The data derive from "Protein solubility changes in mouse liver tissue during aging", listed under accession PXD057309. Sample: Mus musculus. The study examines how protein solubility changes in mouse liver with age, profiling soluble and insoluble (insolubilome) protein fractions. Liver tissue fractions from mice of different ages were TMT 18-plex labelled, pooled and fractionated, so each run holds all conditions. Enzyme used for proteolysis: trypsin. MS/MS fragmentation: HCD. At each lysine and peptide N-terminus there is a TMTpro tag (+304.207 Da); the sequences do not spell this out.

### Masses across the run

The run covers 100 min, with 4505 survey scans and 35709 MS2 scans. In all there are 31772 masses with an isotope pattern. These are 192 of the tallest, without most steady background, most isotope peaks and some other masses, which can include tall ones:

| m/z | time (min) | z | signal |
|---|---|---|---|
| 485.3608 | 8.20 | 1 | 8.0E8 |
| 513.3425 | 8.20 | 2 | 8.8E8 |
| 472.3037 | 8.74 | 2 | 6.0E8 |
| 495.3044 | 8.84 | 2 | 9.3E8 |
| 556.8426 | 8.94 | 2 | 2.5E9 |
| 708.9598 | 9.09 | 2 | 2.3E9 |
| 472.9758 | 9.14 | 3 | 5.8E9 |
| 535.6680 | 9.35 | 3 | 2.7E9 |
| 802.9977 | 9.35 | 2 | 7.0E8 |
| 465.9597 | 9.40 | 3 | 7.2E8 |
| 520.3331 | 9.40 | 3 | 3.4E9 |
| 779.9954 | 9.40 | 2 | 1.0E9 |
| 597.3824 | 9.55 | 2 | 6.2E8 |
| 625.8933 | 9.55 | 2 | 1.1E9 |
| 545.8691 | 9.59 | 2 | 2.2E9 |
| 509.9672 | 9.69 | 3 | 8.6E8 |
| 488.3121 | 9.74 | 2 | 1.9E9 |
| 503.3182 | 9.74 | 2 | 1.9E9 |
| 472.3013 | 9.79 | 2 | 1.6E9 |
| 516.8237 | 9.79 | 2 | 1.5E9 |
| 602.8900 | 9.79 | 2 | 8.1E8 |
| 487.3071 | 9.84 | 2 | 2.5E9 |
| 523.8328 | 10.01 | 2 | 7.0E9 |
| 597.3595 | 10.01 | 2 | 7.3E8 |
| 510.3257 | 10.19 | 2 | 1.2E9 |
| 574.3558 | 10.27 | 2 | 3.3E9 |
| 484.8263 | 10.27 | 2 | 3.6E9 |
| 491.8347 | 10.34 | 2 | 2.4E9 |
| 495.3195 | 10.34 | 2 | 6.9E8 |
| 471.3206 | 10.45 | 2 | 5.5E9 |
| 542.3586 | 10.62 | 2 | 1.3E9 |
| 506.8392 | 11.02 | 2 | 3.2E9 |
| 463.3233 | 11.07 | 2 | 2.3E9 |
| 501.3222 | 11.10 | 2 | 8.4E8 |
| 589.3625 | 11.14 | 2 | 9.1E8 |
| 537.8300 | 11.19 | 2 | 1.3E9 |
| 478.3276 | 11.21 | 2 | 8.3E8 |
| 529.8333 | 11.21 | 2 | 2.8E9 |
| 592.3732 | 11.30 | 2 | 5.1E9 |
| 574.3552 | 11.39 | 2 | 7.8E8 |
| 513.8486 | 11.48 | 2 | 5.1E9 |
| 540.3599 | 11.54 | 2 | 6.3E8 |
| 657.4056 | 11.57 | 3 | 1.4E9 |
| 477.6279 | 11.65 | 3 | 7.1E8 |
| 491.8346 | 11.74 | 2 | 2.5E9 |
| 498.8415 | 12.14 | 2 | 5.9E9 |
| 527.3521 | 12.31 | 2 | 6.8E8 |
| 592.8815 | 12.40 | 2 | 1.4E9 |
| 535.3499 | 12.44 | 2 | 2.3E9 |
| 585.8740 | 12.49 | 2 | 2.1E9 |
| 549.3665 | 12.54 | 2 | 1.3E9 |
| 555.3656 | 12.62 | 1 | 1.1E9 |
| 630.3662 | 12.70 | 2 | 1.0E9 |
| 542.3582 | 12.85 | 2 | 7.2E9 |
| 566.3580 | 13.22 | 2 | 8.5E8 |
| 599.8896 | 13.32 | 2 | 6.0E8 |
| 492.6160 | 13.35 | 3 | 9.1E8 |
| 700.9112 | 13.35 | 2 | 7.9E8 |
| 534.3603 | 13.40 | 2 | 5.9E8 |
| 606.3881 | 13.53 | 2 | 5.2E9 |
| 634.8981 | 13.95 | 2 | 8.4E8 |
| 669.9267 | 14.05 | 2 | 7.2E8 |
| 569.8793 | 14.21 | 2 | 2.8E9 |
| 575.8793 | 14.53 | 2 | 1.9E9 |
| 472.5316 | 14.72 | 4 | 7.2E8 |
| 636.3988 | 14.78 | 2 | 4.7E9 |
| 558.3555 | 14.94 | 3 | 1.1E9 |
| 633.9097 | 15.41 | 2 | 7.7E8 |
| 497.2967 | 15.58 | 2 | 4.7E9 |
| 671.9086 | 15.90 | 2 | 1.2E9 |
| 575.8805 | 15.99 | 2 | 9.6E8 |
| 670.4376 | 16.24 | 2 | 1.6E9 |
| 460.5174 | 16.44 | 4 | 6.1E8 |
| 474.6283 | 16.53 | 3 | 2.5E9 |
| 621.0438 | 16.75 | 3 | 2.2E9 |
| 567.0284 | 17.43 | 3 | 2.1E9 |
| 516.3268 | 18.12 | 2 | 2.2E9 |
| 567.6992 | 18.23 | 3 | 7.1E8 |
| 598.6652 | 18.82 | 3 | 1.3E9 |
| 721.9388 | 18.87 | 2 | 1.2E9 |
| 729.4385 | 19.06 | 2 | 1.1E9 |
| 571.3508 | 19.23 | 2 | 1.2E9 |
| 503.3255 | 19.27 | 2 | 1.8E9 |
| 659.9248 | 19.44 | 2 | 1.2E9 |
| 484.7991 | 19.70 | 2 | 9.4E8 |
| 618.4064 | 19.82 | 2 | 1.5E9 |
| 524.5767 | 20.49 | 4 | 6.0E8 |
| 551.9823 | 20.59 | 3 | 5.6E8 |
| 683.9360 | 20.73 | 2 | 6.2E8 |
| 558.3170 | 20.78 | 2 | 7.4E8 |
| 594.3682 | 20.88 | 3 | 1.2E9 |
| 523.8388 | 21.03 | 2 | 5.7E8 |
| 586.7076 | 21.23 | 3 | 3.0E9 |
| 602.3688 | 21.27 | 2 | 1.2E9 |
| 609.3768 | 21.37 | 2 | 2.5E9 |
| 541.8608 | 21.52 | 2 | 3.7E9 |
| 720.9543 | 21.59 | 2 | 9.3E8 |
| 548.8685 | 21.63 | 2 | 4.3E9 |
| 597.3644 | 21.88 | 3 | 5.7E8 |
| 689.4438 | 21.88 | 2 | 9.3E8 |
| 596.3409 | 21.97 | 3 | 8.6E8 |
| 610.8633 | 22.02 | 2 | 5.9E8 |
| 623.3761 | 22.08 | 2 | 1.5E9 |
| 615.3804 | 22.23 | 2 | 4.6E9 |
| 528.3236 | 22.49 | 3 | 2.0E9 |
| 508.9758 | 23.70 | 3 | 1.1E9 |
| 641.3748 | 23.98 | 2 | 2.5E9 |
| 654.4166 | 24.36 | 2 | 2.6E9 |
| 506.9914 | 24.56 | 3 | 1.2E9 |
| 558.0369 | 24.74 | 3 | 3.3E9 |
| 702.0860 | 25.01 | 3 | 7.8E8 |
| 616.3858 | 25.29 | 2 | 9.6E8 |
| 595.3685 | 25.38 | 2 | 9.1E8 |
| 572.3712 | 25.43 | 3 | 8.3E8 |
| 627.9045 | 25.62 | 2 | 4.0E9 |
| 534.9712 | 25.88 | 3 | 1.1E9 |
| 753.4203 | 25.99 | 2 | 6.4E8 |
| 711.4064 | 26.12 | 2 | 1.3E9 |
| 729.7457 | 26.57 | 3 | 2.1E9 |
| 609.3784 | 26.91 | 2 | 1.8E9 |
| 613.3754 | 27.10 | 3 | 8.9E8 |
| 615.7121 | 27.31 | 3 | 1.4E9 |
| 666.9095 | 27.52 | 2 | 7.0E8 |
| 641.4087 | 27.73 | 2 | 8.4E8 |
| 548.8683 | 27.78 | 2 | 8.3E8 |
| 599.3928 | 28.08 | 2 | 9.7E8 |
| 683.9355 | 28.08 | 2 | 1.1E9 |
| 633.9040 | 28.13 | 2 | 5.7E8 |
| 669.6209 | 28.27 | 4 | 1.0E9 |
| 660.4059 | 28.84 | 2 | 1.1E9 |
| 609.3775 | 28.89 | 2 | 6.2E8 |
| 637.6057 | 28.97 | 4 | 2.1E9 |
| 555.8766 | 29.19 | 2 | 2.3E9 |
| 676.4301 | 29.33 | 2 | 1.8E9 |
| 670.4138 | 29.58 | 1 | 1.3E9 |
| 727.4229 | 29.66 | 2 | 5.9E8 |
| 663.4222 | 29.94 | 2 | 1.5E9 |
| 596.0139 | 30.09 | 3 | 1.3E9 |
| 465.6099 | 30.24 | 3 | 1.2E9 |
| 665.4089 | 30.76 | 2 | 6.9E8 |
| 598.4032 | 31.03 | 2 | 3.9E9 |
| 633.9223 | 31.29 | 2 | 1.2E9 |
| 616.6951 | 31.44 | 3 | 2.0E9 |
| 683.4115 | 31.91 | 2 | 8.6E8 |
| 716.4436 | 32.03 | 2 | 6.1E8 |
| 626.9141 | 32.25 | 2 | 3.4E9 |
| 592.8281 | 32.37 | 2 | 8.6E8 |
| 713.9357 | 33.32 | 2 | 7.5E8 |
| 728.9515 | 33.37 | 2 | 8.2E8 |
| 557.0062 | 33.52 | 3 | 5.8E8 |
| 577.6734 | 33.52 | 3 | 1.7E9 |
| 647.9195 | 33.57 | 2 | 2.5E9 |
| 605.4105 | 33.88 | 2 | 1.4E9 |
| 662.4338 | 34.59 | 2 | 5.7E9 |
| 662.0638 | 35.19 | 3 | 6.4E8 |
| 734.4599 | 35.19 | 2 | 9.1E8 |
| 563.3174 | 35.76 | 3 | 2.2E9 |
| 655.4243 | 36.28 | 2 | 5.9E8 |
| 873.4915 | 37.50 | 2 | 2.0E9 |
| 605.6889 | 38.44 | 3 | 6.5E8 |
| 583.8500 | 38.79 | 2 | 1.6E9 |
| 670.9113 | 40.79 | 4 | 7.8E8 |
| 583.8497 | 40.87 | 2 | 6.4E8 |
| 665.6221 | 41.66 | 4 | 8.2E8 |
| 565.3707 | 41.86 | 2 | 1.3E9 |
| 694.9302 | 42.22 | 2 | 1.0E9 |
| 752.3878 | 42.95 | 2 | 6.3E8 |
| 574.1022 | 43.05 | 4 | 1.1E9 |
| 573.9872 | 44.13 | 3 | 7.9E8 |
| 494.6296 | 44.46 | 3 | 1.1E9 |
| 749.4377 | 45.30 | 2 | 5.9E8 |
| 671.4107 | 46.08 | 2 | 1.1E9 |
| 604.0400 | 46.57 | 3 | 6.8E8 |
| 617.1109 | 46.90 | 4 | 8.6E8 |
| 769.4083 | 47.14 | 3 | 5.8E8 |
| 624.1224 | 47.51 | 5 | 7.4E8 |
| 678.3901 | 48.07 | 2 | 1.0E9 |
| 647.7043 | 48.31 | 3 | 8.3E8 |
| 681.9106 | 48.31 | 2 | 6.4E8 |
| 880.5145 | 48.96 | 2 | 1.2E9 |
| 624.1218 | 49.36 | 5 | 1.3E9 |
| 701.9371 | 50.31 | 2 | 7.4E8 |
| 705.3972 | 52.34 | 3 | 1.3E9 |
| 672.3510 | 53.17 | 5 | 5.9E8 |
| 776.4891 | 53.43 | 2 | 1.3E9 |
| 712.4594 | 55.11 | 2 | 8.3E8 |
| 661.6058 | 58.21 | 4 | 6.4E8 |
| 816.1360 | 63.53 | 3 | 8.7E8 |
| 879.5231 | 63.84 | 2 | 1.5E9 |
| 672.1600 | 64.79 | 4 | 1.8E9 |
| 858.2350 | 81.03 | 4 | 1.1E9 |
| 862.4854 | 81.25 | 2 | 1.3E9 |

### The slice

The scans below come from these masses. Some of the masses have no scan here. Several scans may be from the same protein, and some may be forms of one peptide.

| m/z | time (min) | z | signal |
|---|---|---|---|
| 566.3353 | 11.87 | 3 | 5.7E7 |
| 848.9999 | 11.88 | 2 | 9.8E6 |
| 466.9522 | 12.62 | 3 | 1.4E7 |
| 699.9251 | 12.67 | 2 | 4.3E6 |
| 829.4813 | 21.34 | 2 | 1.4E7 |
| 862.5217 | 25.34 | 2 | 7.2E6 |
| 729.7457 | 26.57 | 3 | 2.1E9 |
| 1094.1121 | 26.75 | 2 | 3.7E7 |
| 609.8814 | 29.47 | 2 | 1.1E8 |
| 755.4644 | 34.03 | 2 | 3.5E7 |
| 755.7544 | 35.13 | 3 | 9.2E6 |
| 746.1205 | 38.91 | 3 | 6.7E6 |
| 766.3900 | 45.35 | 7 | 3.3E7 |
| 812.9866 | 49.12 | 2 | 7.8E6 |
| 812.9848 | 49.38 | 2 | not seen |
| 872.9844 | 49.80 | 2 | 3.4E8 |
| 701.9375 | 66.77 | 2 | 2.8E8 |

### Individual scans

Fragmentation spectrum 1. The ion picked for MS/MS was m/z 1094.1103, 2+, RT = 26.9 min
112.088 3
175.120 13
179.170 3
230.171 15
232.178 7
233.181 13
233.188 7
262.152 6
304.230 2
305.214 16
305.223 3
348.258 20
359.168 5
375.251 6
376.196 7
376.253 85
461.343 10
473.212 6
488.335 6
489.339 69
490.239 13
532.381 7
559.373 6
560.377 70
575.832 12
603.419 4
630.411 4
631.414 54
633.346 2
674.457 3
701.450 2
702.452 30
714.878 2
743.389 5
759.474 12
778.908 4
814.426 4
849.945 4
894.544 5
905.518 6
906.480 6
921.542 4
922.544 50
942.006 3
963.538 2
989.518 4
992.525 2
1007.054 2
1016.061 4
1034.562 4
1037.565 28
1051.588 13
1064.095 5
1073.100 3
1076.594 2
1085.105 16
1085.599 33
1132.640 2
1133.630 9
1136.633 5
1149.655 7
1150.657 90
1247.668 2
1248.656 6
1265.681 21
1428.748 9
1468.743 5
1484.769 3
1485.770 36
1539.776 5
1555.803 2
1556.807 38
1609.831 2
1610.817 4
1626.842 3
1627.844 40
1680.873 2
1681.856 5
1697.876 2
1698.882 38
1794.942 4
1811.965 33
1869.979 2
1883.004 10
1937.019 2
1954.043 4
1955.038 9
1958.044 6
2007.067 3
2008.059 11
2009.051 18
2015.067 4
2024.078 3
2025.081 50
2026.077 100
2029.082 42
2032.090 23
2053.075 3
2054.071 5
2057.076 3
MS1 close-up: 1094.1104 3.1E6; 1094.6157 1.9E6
Match: ALAAAGYDVEKNNSR
Assignment confidence: 99%
Protein: Histone H1.2 (H1-2, P15864) (or a close relative)
Annotated peaks:
112.088,imm. R-NH3
175.120,y1
262.152,y2
305.214,tag ion
348.258,a1
359.168,y3-NH3
376.196,y3
376.253,b1
461.343,a2
473.212,y4-NH3
489.339,b2
490.239,y4
532.381,a3
560.377,b3
575.832,y7++
603.419,a4
631.414,b4
633.346,y8++
674.457,a5
702.452,b5
714.878,y9++
743.389,y10++
759.474,b6
778.908,y11++
814.426,y12++
849.945,y13++
894.544,a7
905.518,y5-NH3
906.480,y14++
922.544,b7
963.538,b13++
1007.054,b14++
1034.562,y6-NH3
1037.565,b8
1051.588,y6
1085.105,p-H2O++
1085.599,p-NH3++
1132.640,y7-H2O
1133.630,y7-NH3
1136.633,b9
1150.657,y7
1247.668,b10-H2O
1248.656,y8-NH3
1265.681,b10
1428.748,y9
1468.743,y10-NH3
1485.770,y10
1539.776,y11-NH3
1556.807,y11
1609.831,y12-H2O
1610.817,y12-NH3
1627.844,y12
1680.873,y13-H2O
1681.856,y13-NH3
1698.882,y13
1794.942,y14-NH3
1811.965,y14

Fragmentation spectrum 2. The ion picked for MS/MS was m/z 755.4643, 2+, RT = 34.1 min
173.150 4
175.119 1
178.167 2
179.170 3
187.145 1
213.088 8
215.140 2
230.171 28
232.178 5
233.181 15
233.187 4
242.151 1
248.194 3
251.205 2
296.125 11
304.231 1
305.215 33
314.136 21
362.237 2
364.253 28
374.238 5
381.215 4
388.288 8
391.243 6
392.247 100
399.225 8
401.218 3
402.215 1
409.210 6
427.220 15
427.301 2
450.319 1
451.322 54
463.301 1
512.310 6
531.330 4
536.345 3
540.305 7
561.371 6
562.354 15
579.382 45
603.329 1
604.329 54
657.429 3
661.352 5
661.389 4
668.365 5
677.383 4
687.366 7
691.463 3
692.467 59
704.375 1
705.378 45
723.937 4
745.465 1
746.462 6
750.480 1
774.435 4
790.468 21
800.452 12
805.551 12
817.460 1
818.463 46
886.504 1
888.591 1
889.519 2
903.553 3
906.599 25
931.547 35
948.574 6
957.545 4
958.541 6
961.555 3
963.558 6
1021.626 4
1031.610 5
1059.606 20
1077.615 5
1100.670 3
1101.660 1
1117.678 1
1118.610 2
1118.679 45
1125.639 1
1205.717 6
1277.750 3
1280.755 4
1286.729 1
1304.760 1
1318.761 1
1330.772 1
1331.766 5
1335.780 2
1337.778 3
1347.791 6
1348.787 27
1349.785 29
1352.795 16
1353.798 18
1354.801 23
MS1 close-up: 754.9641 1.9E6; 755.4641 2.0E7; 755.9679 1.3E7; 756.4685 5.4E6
Match: SPDTILQK
Assignment confidence: 99%
Protein: Eukaryotic translation initiation factor 2 subunit 2 (Eif2s2, Q99L45)
Annotated peaks:
187.145,int. TI-CO
213.088,int. PD
215.140,int. TI
242.151,int. LQ
296.125,int. PDT-H2O
305.215,tag ion
314.136,int. PDT
364.253,a1
392.247,b1
427.220,int. PDTI
451.322,y1
540.305,int. PDTIL
561.371,y2-H2O
562.354,y2-NH3
579.382,y2
604.329,b3
668.365,int. PDTILQ
677.383,a4
687.366,b4-H2O
692.467,y3
705.378,b4
746.462,p-H2O++
790.468,a5
800.452,b5-H2O
805.551,y4
818.463,b5
888.591,y5-H2O
903.553,a6
906.599,y5
931.547,b6
1021.626,y6
1031.610,a7
1059.606,b7
1100.670,y7-H2O
1101.660,y7-NH3
1118.679,y7

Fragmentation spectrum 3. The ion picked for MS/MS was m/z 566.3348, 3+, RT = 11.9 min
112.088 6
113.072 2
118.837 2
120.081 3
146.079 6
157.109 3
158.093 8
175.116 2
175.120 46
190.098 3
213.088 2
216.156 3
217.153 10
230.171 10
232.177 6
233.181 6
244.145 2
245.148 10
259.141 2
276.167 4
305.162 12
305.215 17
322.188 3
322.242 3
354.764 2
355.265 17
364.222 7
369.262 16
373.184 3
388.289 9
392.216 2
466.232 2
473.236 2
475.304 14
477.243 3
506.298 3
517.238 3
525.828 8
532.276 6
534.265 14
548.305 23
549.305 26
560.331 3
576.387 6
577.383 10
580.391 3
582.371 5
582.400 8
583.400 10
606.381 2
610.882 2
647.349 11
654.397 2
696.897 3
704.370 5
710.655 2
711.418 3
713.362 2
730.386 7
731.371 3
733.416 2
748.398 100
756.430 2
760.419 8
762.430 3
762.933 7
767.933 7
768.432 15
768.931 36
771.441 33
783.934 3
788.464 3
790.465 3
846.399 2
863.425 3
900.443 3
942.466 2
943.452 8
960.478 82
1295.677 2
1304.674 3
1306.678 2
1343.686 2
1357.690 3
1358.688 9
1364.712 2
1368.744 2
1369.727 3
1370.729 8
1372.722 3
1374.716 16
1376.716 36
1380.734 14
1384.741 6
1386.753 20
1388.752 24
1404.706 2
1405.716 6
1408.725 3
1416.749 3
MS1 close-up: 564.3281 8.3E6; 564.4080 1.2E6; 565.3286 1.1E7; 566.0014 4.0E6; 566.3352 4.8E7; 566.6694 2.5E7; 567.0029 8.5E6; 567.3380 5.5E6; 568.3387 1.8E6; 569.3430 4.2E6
Match: KPDTLGSNTR
Assignment confidence: 99%
Protein: a variant or close relative of UDP-glucuronosyltransferase 2B17 (Ugt2b17, P17717)
Annotated peaks:
112.088,imm. R-NH3
157.109,y1-H2O
158.093,y1-NH3
175.120,y1
259.141,y2-NH3
276.167,y2
305.215,tag ion
369.262,b1++
373.184,y3-NH3
475.304,b3++
477.243,y4
517.238,y5-NH3
525.828,b4++
534.265,y5
560.331,p-H2O+++
582.371,b5++
610.882,b6++
647.349,y6
654.397,b7++
711.418,b8++
730.386,y7-H2O
731.371,y7-NH3
748.398,y7
846.399,y8-NH3
863.425,y8
942.466,y9-H2O
943.452,y9-NH3
960.478,y9

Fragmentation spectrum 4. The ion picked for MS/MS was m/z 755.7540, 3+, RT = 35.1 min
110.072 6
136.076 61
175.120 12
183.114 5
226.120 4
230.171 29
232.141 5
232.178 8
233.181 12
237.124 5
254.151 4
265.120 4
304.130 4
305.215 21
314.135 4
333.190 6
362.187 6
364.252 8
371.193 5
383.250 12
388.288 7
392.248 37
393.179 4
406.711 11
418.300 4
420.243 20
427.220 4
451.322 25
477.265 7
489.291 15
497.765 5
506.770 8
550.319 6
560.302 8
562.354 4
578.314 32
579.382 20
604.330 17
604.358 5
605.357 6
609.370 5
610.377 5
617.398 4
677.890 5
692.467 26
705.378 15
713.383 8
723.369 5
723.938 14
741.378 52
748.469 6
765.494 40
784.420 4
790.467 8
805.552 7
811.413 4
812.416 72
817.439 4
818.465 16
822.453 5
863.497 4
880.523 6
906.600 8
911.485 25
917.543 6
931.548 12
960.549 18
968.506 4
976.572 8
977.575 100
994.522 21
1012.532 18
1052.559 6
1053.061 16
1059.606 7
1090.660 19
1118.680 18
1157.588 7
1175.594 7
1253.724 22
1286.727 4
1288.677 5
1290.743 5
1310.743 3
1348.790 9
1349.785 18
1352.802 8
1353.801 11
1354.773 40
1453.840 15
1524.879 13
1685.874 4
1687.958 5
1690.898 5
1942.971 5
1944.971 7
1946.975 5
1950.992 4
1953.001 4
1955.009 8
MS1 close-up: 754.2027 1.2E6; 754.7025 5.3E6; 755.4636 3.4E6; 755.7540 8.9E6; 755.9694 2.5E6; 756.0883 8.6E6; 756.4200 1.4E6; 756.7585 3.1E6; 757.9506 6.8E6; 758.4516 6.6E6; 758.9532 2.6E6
Match: DGTYAVTYIPDKTGR
Assignment confidence: 99%
Protein: Filamin-B (Flnb, Q80X90)
Annotated peaks:
136.076,imm. Y
175.120,y1
232.141,y2
237.124,int. TY-CO
265.120,int. TY
305.215,tag ion
333.190,y3
383.250,y4++
392.248,a1
393.179,int. GTYA
420.243,b1
477.265,b2
489.291,y6++
550.319,a3
560.302,b3-H2O
578.314,b3
677.890,y9++
713.383,a4
723.369,b4-H2O
741.378,b4
748.469,y4-NH3
765.494,y4
784.420,a5
812.416,b5
863.497,y5-NH3
880.523,y5
911.485,b6
960.549,y6-NH3
977.575,y6
994.522,b7-H2O
1012.532,b7
1090.660,y7
1157.588,b8-H2O
1175.594,b8
1253.724,y8
1288.677,b9
1354.773,y9
1453.840,y10
1524.879,y11
Another precursor seems to contribute: SPDTILQK [z=2] - y1 451.322, y2 579.382, b3 604.330, y3 692.467, b4 705.378, y4 805.552, b5 818.465, y5 906.600, b6 931.548, b7 1059.606, y7 1118.680

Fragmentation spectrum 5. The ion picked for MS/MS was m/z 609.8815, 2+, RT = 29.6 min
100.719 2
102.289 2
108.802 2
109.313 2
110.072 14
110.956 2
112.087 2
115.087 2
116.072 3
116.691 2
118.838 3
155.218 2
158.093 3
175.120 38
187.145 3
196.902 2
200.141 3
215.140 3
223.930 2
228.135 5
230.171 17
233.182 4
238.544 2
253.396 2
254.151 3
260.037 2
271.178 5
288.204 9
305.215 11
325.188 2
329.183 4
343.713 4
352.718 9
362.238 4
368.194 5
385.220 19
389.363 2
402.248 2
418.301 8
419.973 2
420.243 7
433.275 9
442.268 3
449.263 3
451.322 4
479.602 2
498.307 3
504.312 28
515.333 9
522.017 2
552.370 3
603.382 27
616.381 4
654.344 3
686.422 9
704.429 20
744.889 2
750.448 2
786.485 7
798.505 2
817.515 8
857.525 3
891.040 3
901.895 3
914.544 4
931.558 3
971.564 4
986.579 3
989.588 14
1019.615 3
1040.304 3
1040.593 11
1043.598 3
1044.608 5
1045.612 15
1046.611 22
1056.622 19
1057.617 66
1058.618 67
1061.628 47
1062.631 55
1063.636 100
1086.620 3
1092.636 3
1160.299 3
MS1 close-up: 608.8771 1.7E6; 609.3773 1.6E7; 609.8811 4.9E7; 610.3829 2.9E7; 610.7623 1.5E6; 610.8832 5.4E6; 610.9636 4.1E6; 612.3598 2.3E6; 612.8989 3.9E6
Match: GAAVTLNIR
Assignment confidence: 99%
Protein: a variant or close relative of UDP-glucuronosyltransferase 2B17 (Ugt2b17, P17717)
Annotated peaks:
112.087,imm. R-NH3
158.093,y1-NH3
175.120,y1
271.178,y2-NH3
288.204,y2
305.215,tag ion
329.183,int. TLN
362.238,b1
385.220,y3-NH3
402.248,y3
433.275,b2
442.268,int. TLNI
498.307,y4-NH3
504.312,b3
515.333,y4
603.382,b4
616.381,y5
686.422,b5-H2O
704.429,b5
786.485,y7
817.515,b6
857.525,y8
931.558,b7

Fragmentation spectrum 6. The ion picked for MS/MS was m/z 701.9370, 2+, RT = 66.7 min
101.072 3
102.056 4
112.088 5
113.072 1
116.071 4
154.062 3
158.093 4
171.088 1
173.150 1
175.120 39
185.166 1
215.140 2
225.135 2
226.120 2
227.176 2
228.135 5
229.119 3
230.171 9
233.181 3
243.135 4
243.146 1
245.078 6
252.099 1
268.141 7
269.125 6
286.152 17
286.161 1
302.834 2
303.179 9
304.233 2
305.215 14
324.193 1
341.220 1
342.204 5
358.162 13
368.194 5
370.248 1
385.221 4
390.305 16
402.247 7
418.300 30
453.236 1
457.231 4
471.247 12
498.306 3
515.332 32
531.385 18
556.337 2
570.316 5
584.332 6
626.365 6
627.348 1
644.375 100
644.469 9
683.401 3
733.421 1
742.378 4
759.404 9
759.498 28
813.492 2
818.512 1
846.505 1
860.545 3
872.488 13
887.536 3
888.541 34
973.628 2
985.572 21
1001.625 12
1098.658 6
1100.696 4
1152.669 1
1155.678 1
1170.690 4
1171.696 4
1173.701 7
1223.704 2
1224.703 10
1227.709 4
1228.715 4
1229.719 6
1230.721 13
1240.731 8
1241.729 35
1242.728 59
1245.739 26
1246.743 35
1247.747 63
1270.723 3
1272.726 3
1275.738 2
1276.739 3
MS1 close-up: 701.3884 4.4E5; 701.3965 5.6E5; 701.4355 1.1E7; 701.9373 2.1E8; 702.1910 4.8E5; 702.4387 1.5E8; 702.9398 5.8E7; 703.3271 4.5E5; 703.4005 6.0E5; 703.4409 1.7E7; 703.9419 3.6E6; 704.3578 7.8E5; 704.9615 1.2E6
Match: IILDELVQR
Assignment confidence: 99%
Protein: UDP-glucuronosyltransferase 2B17 (Ugt2b17, P17717)
Annotated peaks:
101.072,imm. Q
102.056,imm. E
112.088,imm. R-NH3
158.093,y1-NH3
175.120,y1
215.140,int. EL-CO
227.176,int. IL
228.135,int. VQ
229.119,int. LD
243.135,int. EL
245.078,int. DE
286.152,y2-NH3
303.179,y2
305.215,tag ion
341.220,int. LVQ
342.204,int. ILD
358.162,int. LDE
385.221,y3-NH3
390.305,a1
402.247,y3
418.300,b1
457.231,int. DELV
471.247,int. ILDE
498.306,y4-NH3
515.332,y4
531.385,b2
626.365,y5-H2O
627.348,y5-NH3
644.375,y5
644.469,b3
742.378,y6-NH3
759.404,y6
759.498,b4
860.545,a5
872.488,y7
888.541,b5
973.628,a6
985.572,y8
1001.625,b6
1100.696,b7

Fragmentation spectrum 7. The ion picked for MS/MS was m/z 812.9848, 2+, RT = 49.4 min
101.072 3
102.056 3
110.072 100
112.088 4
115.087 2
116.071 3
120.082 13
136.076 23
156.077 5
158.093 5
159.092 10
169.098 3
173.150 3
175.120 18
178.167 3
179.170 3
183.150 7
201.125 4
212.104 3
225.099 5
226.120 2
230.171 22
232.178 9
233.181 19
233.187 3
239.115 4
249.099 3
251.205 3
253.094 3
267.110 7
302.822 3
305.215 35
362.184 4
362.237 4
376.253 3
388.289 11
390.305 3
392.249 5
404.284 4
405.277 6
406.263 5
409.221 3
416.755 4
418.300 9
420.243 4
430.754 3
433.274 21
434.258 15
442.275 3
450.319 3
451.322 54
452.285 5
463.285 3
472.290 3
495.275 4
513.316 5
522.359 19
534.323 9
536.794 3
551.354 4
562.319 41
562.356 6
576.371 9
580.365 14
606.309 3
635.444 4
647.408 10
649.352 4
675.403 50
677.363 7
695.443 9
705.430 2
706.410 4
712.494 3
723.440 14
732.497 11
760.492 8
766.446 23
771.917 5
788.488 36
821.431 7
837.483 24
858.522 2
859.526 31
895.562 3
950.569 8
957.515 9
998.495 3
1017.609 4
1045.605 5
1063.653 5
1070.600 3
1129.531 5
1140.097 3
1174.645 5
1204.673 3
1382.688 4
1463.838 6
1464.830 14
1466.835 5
Match: QELIAWEK
Assignment confidence: 99%
Protein: Sodium- and chloride-dependent betaine transporter (Slc6a12, P31651)
Annotated peaks:
101.072,imm. Q
102.056,imm. E
159.092,imm. W
305.215,tag ion
405.277,a1
433.274,b1
451.322,y1
534.323,a2
562.319,b2
562.356,y2-H2O
580.365,y2
647.408,a3
675.403,b3
760.492,a4
766.446,y3
788.488,b4
837.483,y4
859.526,b5
950.569,y5
1017.609,a6
1045.605,b6
1063.653,y6
1174.645,b7

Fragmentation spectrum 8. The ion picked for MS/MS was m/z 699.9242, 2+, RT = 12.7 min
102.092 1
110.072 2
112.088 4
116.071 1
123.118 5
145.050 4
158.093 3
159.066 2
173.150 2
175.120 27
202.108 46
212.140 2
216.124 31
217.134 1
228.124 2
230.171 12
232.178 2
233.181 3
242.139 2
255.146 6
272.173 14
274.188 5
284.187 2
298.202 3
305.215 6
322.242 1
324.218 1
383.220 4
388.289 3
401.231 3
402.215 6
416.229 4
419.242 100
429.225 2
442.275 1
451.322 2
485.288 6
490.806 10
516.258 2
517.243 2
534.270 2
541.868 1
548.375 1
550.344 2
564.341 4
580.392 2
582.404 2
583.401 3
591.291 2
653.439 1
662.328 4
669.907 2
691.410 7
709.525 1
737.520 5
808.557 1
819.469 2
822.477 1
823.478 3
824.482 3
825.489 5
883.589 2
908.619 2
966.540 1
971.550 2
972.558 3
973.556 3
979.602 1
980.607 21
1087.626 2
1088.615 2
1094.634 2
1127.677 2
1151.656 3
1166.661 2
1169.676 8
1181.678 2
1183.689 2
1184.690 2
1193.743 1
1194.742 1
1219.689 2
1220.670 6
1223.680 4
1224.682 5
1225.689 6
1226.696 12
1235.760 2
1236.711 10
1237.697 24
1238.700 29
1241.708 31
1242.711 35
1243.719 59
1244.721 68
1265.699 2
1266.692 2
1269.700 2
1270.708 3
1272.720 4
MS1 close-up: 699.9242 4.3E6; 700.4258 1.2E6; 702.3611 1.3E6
Match: KAGDFPR
Assignment confidence: 99%
Protein: Bis(5'-adenosyl)-triphosphatase (Fhit, O89106)
Annotated peaks:
112.088,imm. R-NH3
158.093,y1-NH3
175.120,y1
255.146,y2-NH3
272.173,y2
305.215,tag ion
401.231,y3-H2O
402.215,y3-NH3
419.242,y3
490.806,b4++
516.258,y4-H2O
517.243,y4-NH3
534.270,y4
564.341,b5++
591.291,y5
662.328,y6
691.410,p-NH3++
709.525,a1
737.520,b1
808.557,b2
980.607,b4
1127.677,b5

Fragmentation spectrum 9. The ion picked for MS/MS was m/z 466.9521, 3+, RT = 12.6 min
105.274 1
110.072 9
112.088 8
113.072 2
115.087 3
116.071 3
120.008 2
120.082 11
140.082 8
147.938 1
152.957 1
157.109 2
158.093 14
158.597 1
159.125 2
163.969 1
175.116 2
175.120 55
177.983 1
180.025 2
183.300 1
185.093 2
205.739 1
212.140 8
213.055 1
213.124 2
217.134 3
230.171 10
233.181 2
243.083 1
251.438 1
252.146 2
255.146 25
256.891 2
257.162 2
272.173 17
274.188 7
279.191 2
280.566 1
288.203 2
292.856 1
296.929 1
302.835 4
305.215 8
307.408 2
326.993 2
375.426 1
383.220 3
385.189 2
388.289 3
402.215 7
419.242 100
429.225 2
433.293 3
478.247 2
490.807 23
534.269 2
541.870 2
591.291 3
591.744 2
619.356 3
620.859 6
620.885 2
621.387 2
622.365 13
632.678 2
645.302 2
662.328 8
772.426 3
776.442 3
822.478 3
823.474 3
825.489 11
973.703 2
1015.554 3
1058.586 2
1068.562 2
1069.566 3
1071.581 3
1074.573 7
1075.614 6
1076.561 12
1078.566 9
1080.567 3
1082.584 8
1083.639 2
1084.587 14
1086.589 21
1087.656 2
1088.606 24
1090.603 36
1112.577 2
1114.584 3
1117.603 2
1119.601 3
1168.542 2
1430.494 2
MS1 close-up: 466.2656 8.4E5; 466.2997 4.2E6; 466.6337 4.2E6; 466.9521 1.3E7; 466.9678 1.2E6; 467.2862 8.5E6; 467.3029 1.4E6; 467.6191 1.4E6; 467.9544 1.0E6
The same neutral mass as scan 8, at another charge and at about the same time. Shared peaks include scan 8's b4++, y1, y2, y3, y4, y5 and y6.
Match: KAGDFPR
Assignment confidence: 99%
Protein: Bis(5'-adenosyl)-triphosphatase (Fhit, O89106)
Annotated peaks:
112.088,imm. R-NH3
120.082,imm. F
157.109,y1-H2O
158.093,y1-NH3
175.120,y1
255.146,y2-NH3
272.173,y2
305.215,tag ion
402.215,y3-NH3
419.242,y3
433.293,b3++
490.807,b4++
534.269,y4
591.291,y5
645.302,y6-NH3
662.328,y6

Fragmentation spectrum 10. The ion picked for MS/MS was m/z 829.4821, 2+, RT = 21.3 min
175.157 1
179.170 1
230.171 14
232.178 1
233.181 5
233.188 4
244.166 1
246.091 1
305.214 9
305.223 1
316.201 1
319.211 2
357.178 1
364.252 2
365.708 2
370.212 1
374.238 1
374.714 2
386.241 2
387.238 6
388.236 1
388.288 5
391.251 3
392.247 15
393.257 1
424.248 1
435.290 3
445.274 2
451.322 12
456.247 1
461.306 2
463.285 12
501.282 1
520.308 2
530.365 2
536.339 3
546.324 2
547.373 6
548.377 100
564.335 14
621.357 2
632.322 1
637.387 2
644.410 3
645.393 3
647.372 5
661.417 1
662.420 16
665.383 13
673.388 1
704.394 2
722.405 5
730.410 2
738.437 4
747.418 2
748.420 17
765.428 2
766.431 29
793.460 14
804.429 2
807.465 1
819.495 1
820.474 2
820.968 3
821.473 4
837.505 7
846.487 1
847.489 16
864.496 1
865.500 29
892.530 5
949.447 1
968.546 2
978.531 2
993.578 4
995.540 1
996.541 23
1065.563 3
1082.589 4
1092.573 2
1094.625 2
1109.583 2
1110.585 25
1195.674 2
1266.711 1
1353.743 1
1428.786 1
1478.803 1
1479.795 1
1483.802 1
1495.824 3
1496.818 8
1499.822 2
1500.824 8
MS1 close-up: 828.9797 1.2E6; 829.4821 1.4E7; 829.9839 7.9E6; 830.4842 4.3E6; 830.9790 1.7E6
Match: SATTTVMNPK
Assignment confidence: 99%
Protein: Integrin beta-2 (Itgb2, P11835)
Annotated peaks:
246.091,int. MN
305.214,tag ion
364.252,a1
392.247,b1
435.290,a2
445.274,b2-H2O
451.322,y1
463.285,b2
530.365,y2-H2O
536.339,a3
546.324,b3-H2O
548.377,y2
564.335,b3
637.387,a4
644.410,y3-H2O
645.393,y3-NH3
647.372,b4-H2O
662.420,y3
665.383,b4
738.437,a5
748.420,b5-H2O
766.431,b5
793.460,y4
820.474,p-H2O++
820.968,p-NH3++
821.473,p-NH3++ isotope
837.505,a6
847.489,b6-H2O
865.500,b6
892.530,y5
968.546,a7
978.531,b7-H2O
993.578,y6
996.541,b7
1082.589,a8
1092.573,b8-H2O
1094.625,y7
1110.585,b8
1195.674,y8
1266.711,y9

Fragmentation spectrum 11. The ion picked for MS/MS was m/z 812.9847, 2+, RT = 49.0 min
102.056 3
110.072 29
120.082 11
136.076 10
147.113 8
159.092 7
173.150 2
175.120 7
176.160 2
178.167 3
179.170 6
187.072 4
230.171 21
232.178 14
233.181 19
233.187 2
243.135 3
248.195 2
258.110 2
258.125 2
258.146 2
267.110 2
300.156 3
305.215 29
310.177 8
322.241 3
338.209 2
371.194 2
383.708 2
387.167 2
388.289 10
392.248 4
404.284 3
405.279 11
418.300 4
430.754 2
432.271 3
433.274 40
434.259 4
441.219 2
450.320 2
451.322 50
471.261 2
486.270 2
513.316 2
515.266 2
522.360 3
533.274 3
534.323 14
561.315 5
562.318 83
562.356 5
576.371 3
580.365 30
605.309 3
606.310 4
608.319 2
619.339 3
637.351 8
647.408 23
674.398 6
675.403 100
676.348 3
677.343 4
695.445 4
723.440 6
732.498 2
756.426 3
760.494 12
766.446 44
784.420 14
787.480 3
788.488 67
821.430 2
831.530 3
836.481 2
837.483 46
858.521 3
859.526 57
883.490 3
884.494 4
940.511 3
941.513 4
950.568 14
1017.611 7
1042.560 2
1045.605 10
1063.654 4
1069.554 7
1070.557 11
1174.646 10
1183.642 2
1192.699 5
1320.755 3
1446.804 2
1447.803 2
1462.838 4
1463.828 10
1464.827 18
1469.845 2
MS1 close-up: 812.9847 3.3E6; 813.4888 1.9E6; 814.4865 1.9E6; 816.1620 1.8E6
Same precursor as scan 7 and at about the same time. The peaks in common include that scan's b6, b7, y1, y2, y3, y4, y5 and y6.
Match: QELIAWEK
Assignment confidence: 99%
Protein: Sodium- and chloride-dependent betaine transporter (Slc6a12, P31651)
Annotated peaks:
102.056,imm. E
159.092,imm. W
243.135,int. EL
258.125,int. AW
305.215,tag ion
387.167,int. AWE
405.279,a1
433.274,b1
451.322,y1
534.323,a2
562.318,b2
562.356,y2-H2O
580.365,y2
647.408,a3
675.403,b3
760.494,a4
766.446,y3
788.488,b4
831.530,a5
837.483,y4
859.526,b5
950.568,y5
1017.611,a6
1045.605,b6
1063.654,y6
1174.646,b7
1192.699,y7

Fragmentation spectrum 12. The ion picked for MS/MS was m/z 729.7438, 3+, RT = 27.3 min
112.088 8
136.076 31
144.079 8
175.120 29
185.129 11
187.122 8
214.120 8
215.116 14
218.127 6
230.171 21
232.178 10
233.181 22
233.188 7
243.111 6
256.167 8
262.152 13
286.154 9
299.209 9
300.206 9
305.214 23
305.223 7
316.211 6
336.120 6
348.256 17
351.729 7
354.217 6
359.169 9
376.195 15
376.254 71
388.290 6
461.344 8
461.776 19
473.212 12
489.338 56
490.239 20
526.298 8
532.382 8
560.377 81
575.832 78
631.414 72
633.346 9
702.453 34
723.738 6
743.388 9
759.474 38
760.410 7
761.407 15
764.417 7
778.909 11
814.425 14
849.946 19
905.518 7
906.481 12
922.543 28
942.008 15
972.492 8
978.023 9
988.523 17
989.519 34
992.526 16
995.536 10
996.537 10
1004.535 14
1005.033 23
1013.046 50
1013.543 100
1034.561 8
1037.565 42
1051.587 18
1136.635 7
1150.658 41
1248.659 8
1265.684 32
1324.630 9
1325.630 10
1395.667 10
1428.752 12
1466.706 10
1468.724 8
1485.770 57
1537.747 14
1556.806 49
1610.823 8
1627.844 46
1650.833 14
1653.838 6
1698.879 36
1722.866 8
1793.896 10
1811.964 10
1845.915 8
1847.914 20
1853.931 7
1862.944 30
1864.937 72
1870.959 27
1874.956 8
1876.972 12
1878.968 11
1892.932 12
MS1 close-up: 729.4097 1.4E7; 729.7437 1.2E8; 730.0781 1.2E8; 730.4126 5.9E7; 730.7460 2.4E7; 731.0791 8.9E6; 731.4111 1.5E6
Same neutral mass as scan 1, in a different charge state and at about the same time. Shared peaks include that scan's y11, y11++, y12, y12++, y13, y13++, y14 and y14++.
Match: ALAAAGYDVEKNNSR
Assignment confidence: 99%
Protein: Histone H1.2 (H1-2, P15864) (or a close relative)
Annotated peaks:
112.088,imm. R-NH3
136.076,imm. Y
175.120,y1
185.129,int. LA
214.120,int. AAA
256.167,int. LAA
262.152,y2
305.214,tag ion
336.120,int. GYD
348.256,a1
359.169,y3-NH3
376.195,y3
376.254,b1
461.344,a2
461.776,y5++
473.212,y4-NH3
489.338,b2
490.239,y4
526.298,y6++
532.382,a3
560.377,b3
575.832,y7++
631.414,b4
633.346,y8++
702.453,b5
723.738,p-H2O+++
743.388,y10++
759.474,b6
778.909,y11++
814.425,y12++
849.946,y13++
905.518,y5-NH3
906.481,y14++
922.543,b7
1034.561,y6-NH3
1037.565,b8
1051.587,y6
1136.635,b9
1150.658,y7
1248.659,y8-NH3
1265.684,b10
1428.752,y9
1485.770,y10
1556.806,y11
1610.823,y12-NH3
1627.844,y12
1698.879,y13
1811.964,y14

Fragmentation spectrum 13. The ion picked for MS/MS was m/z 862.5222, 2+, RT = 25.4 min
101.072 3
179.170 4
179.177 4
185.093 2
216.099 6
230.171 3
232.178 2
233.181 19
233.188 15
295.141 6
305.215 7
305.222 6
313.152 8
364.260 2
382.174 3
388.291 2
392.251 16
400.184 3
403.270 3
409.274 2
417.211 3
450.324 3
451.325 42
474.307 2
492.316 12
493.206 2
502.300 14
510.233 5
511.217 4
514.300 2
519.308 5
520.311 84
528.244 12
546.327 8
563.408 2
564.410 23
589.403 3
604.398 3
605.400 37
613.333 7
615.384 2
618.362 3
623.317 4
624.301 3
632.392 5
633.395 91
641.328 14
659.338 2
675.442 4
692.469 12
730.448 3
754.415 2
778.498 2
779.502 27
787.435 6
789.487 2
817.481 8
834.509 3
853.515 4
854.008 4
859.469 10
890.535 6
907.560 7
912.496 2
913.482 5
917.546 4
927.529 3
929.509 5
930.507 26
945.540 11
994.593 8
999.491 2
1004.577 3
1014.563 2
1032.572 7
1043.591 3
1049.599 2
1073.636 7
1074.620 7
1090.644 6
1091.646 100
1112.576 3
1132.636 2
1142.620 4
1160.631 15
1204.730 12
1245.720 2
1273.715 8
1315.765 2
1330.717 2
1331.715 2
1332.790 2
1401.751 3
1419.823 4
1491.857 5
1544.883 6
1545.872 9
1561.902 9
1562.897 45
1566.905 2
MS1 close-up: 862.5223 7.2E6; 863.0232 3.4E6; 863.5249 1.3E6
Match: SQLPSQSQIK
Assignment confidence: 99%
Protein: Seminal vesicle secretory protein 3A (Svs3a, F2Z472)
Annotated peaks:
101.072,imm. Q
185.093,int. PS
216.099,int. SQ
295.141,int. PSQ-H2O
305.215,tag ion
313.152,int. PSQ
392.251,b1
400.184,int. PSQS
451.325,y1
492.316,a2
502.300,b2-H2O
520.311,b2
528.244,int. PSQSQ
546.327,y7++
564.410,y2
605.400,a3
615.384,b3-H2O
633.395,b3
641.328,int. PSQSQI
675.442,y3-NH3
692.469,y3
730.448,b4
779.502,y4
789.487,a5
817.481,b5
853.515,p-H2O++
854.008,p-NH3++
890.535,y5-NH3
907.560,y5
917.546,a6
927.529,b6-H2O
945.540,b6
994.593,y6
1004.577,a7
1014.563,b7-H2O
1032.572,b7
1073.636,y7-H2O
1074.620,y7-NH3
1091.646,y7
1132.636,a8
1142.620,b8-H2O
1160.631,b8
1204.730,y8
1245.720,a9
1273.715,b9
1315.765,y9-NH3
1332.790,y9

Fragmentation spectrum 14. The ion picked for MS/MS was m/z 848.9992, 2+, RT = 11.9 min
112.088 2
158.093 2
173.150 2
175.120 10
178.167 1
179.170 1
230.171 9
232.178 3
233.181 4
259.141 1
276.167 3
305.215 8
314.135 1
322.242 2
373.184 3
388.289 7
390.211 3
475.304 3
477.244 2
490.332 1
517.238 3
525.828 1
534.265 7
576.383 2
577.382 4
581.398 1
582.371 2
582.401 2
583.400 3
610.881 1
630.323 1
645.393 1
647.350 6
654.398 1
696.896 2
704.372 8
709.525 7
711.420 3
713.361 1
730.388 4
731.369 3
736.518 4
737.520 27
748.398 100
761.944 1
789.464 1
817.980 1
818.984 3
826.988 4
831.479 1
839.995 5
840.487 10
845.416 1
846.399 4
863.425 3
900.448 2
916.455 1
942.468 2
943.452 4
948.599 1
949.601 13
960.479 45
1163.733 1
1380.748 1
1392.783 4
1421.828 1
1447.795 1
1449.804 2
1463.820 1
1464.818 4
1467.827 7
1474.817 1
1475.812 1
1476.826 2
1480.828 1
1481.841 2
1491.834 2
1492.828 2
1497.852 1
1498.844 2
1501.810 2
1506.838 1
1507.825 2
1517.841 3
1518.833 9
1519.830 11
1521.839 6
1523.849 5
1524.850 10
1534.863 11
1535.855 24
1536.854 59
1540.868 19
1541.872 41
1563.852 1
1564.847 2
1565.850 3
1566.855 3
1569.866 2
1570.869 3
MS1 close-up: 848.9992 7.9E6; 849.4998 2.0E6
The same neutral mass as scan 3, at another charge and at about the same time. Shared peaks include scan 3's y1, y2, y4, y5, y6, y7, y8 and y9.
Match: KPDTLGSNTR
Assignment confidence: 99%
Protein: a variant or close relative of UDP-glucuronosyltransferase 2B17 (Ugt2b17, P17717)
Annotated peaks:
112.088,imm. R-NH3
158.093,y1-NH3
175.120,y1
259.141,y2-NH3
276.167,y2
305.215,tag ion
314.135,int. PDT
373.184,y3-NH3
390.211,y3
477.244,y4
517.238,y5-NH3
534.265,y5
582.371,b5++
610.881,b6++
630.323,y6-NH3
645.393,b7-H2O++
647.350,y6
654.398,b7++
709.525,a1
711.420,b8++
730.388,y7-H2O
731.369,y7-NH3
737.520,b1
748.398,y7
761.944,b9++
839.995,p-H2O++
840.487,p-NH3++
845.416,y8-H2O
846.399,y8-NH3
863.425,y8
942.468,y9-H2O
943.452,y9-NH3
949.601,b3
960.479,y9
1163.733,b5
1421.828,b8

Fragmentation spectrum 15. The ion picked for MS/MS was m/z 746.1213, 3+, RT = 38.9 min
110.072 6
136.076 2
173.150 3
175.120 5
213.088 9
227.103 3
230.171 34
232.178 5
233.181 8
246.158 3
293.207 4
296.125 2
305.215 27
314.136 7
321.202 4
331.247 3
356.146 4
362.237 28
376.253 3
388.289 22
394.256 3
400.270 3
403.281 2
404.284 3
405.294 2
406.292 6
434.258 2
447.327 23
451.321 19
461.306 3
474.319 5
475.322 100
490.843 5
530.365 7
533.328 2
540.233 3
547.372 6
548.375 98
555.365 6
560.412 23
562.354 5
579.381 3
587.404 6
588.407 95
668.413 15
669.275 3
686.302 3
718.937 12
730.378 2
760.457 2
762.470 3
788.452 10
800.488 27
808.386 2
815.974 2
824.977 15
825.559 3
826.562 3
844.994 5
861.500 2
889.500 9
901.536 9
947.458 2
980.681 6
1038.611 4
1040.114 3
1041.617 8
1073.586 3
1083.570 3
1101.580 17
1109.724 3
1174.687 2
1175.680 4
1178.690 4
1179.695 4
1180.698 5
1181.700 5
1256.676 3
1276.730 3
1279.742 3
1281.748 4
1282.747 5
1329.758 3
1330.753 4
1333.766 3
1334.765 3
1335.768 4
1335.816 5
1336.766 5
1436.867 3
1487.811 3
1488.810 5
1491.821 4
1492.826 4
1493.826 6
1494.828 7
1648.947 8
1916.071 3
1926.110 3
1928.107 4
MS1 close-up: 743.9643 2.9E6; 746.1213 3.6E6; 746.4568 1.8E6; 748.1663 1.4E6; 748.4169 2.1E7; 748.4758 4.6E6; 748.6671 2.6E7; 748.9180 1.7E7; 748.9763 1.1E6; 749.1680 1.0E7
Match: GLIPDTPEEKPK
Assignment confidence: 99%
Protein: Serine racemase (Srr, Q9QZX7)
Annotated peaks:
213.088,int. PD
227.103,int. PE
296.125,int. PDT-H2O
305.215,tag ion
314.136,int. PDT
356.146,int. PEE
362.237,b1
447.327,a2
451.321,y1
475.322,b2
490.843,y3++
530.365,y2-H2O
540.233,int. PDTPE
548.375,y2
555.365,y4++
560.412,a3
562.354,int. EK
588.407,b3
668.413,y6++
669.275,int. PDTPEE
718.937,y7++
788.452,int. PEEK
800.488,b5
815.974,y9-H2O++
824.977,y9++
844.994,b10++
901.536,b6
980.681,y3
1109.724,y4
1256.676,b9
1335.816,y6
1436.867,y7
1648.947,y9

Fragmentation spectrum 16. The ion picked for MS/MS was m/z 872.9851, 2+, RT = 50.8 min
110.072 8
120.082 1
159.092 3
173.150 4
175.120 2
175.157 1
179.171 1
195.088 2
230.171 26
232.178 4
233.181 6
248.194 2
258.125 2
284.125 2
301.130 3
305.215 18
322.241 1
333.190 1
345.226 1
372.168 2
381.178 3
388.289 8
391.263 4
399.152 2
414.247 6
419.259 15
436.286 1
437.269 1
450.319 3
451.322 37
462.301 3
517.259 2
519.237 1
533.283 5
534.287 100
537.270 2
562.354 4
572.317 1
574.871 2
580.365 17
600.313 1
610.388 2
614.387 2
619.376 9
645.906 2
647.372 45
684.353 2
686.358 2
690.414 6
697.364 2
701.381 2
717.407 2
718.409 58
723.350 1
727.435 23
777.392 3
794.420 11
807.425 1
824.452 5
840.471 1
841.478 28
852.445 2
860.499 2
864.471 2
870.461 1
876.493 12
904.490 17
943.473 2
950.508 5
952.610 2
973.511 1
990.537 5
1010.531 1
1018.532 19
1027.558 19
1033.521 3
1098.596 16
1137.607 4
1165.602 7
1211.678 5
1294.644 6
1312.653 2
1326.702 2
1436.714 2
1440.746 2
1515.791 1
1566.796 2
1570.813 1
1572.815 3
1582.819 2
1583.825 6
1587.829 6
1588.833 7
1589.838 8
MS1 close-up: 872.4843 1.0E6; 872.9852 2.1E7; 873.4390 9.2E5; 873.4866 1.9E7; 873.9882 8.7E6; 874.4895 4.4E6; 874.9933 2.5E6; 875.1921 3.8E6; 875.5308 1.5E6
Match: NDIAWNFEK
Assignment confidence: 99%
Protein: Glutathione peroxidase 1 (Gpx1, P11352)
Annotated peaks:
120.082,imm. F
159.092,imm. W
258.125,int. AW
301.130,int. WN
305.215,tag ion
372.168,int. AWN
391.263,a1
419.259,b1
451.322,y1
517.259,b2-NH3
519.237,int. AWNF
534.287,b2
562.354,y2-H2O
580.365,y2
619.376,a3
647.372,b3
690.414,a4
701.381,b4-NH3
718.409,b4
727.435,y3
824.452,y4-NH3
841.478,y4
864.471,p-NH3++
876.493,a5
904.490,b5
990.537,a6
1010.531,y5-NH3
1018.532,b6
1027.558,y5
1098.596,y6
1137.607,a7
1165.602,b7
1211.678,y7
1294.644,b8
1326.702,y8

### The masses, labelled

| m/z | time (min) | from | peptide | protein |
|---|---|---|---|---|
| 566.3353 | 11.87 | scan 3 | KPDTLGSNTR | a variant or close relative of Ugt2b17 |
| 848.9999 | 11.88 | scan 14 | KPDTLGSNTR | a variant or close relative of Ugt2b17 |
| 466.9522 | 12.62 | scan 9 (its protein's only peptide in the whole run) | KAGDFPR | Fhit (rests on one peptide) |
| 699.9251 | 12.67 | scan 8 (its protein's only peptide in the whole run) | KAGDFPR | Fhit (rests on one peptide) |
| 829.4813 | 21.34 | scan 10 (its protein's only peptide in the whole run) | SATTTVMNPK | Itgb2 (rests on one peptide) |
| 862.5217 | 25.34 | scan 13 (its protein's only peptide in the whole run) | SQLPSQSQIK | Svs3a (rests on one peptide) |
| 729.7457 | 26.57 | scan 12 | ALAAAGYDVEKNNSR | H1-2 (or a close relative) |
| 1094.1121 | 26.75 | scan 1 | ALAAAGYDVEKNNSR | H1-2 (or a close relative) |
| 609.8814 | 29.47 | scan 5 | GAAVTLNIR | a variant or close relative of Ugt2b17 |
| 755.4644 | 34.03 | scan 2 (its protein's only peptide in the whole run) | SPDTILQK | Eif2s2 (rests on one peptide) |
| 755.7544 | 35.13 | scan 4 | DGTYAVTYIPDKTGR | Flnb |
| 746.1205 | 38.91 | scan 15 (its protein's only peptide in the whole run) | GLIPDTPEEKPK | Srr (rests on one peptide) |
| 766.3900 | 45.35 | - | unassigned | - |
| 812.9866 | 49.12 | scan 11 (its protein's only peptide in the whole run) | QELIAWEK | Slc6a12 (rests on one peptide) |
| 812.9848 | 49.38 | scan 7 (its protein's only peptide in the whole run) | QELIAWEK | Slc6a12 (rests on one peptide) |
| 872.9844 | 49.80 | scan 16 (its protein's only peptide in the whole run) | NDIAWNFEK | Gpx1 (rests on one peptide) |
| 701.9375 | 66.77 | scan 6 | IILDELVQR | Ugt2b17 |

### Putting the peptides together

- Scans 3, 5, 6 and 14: 3 peptides of UDP-glucuronosyltransferase 2B17 (Ugt2b17, P17717) or of its close relatives.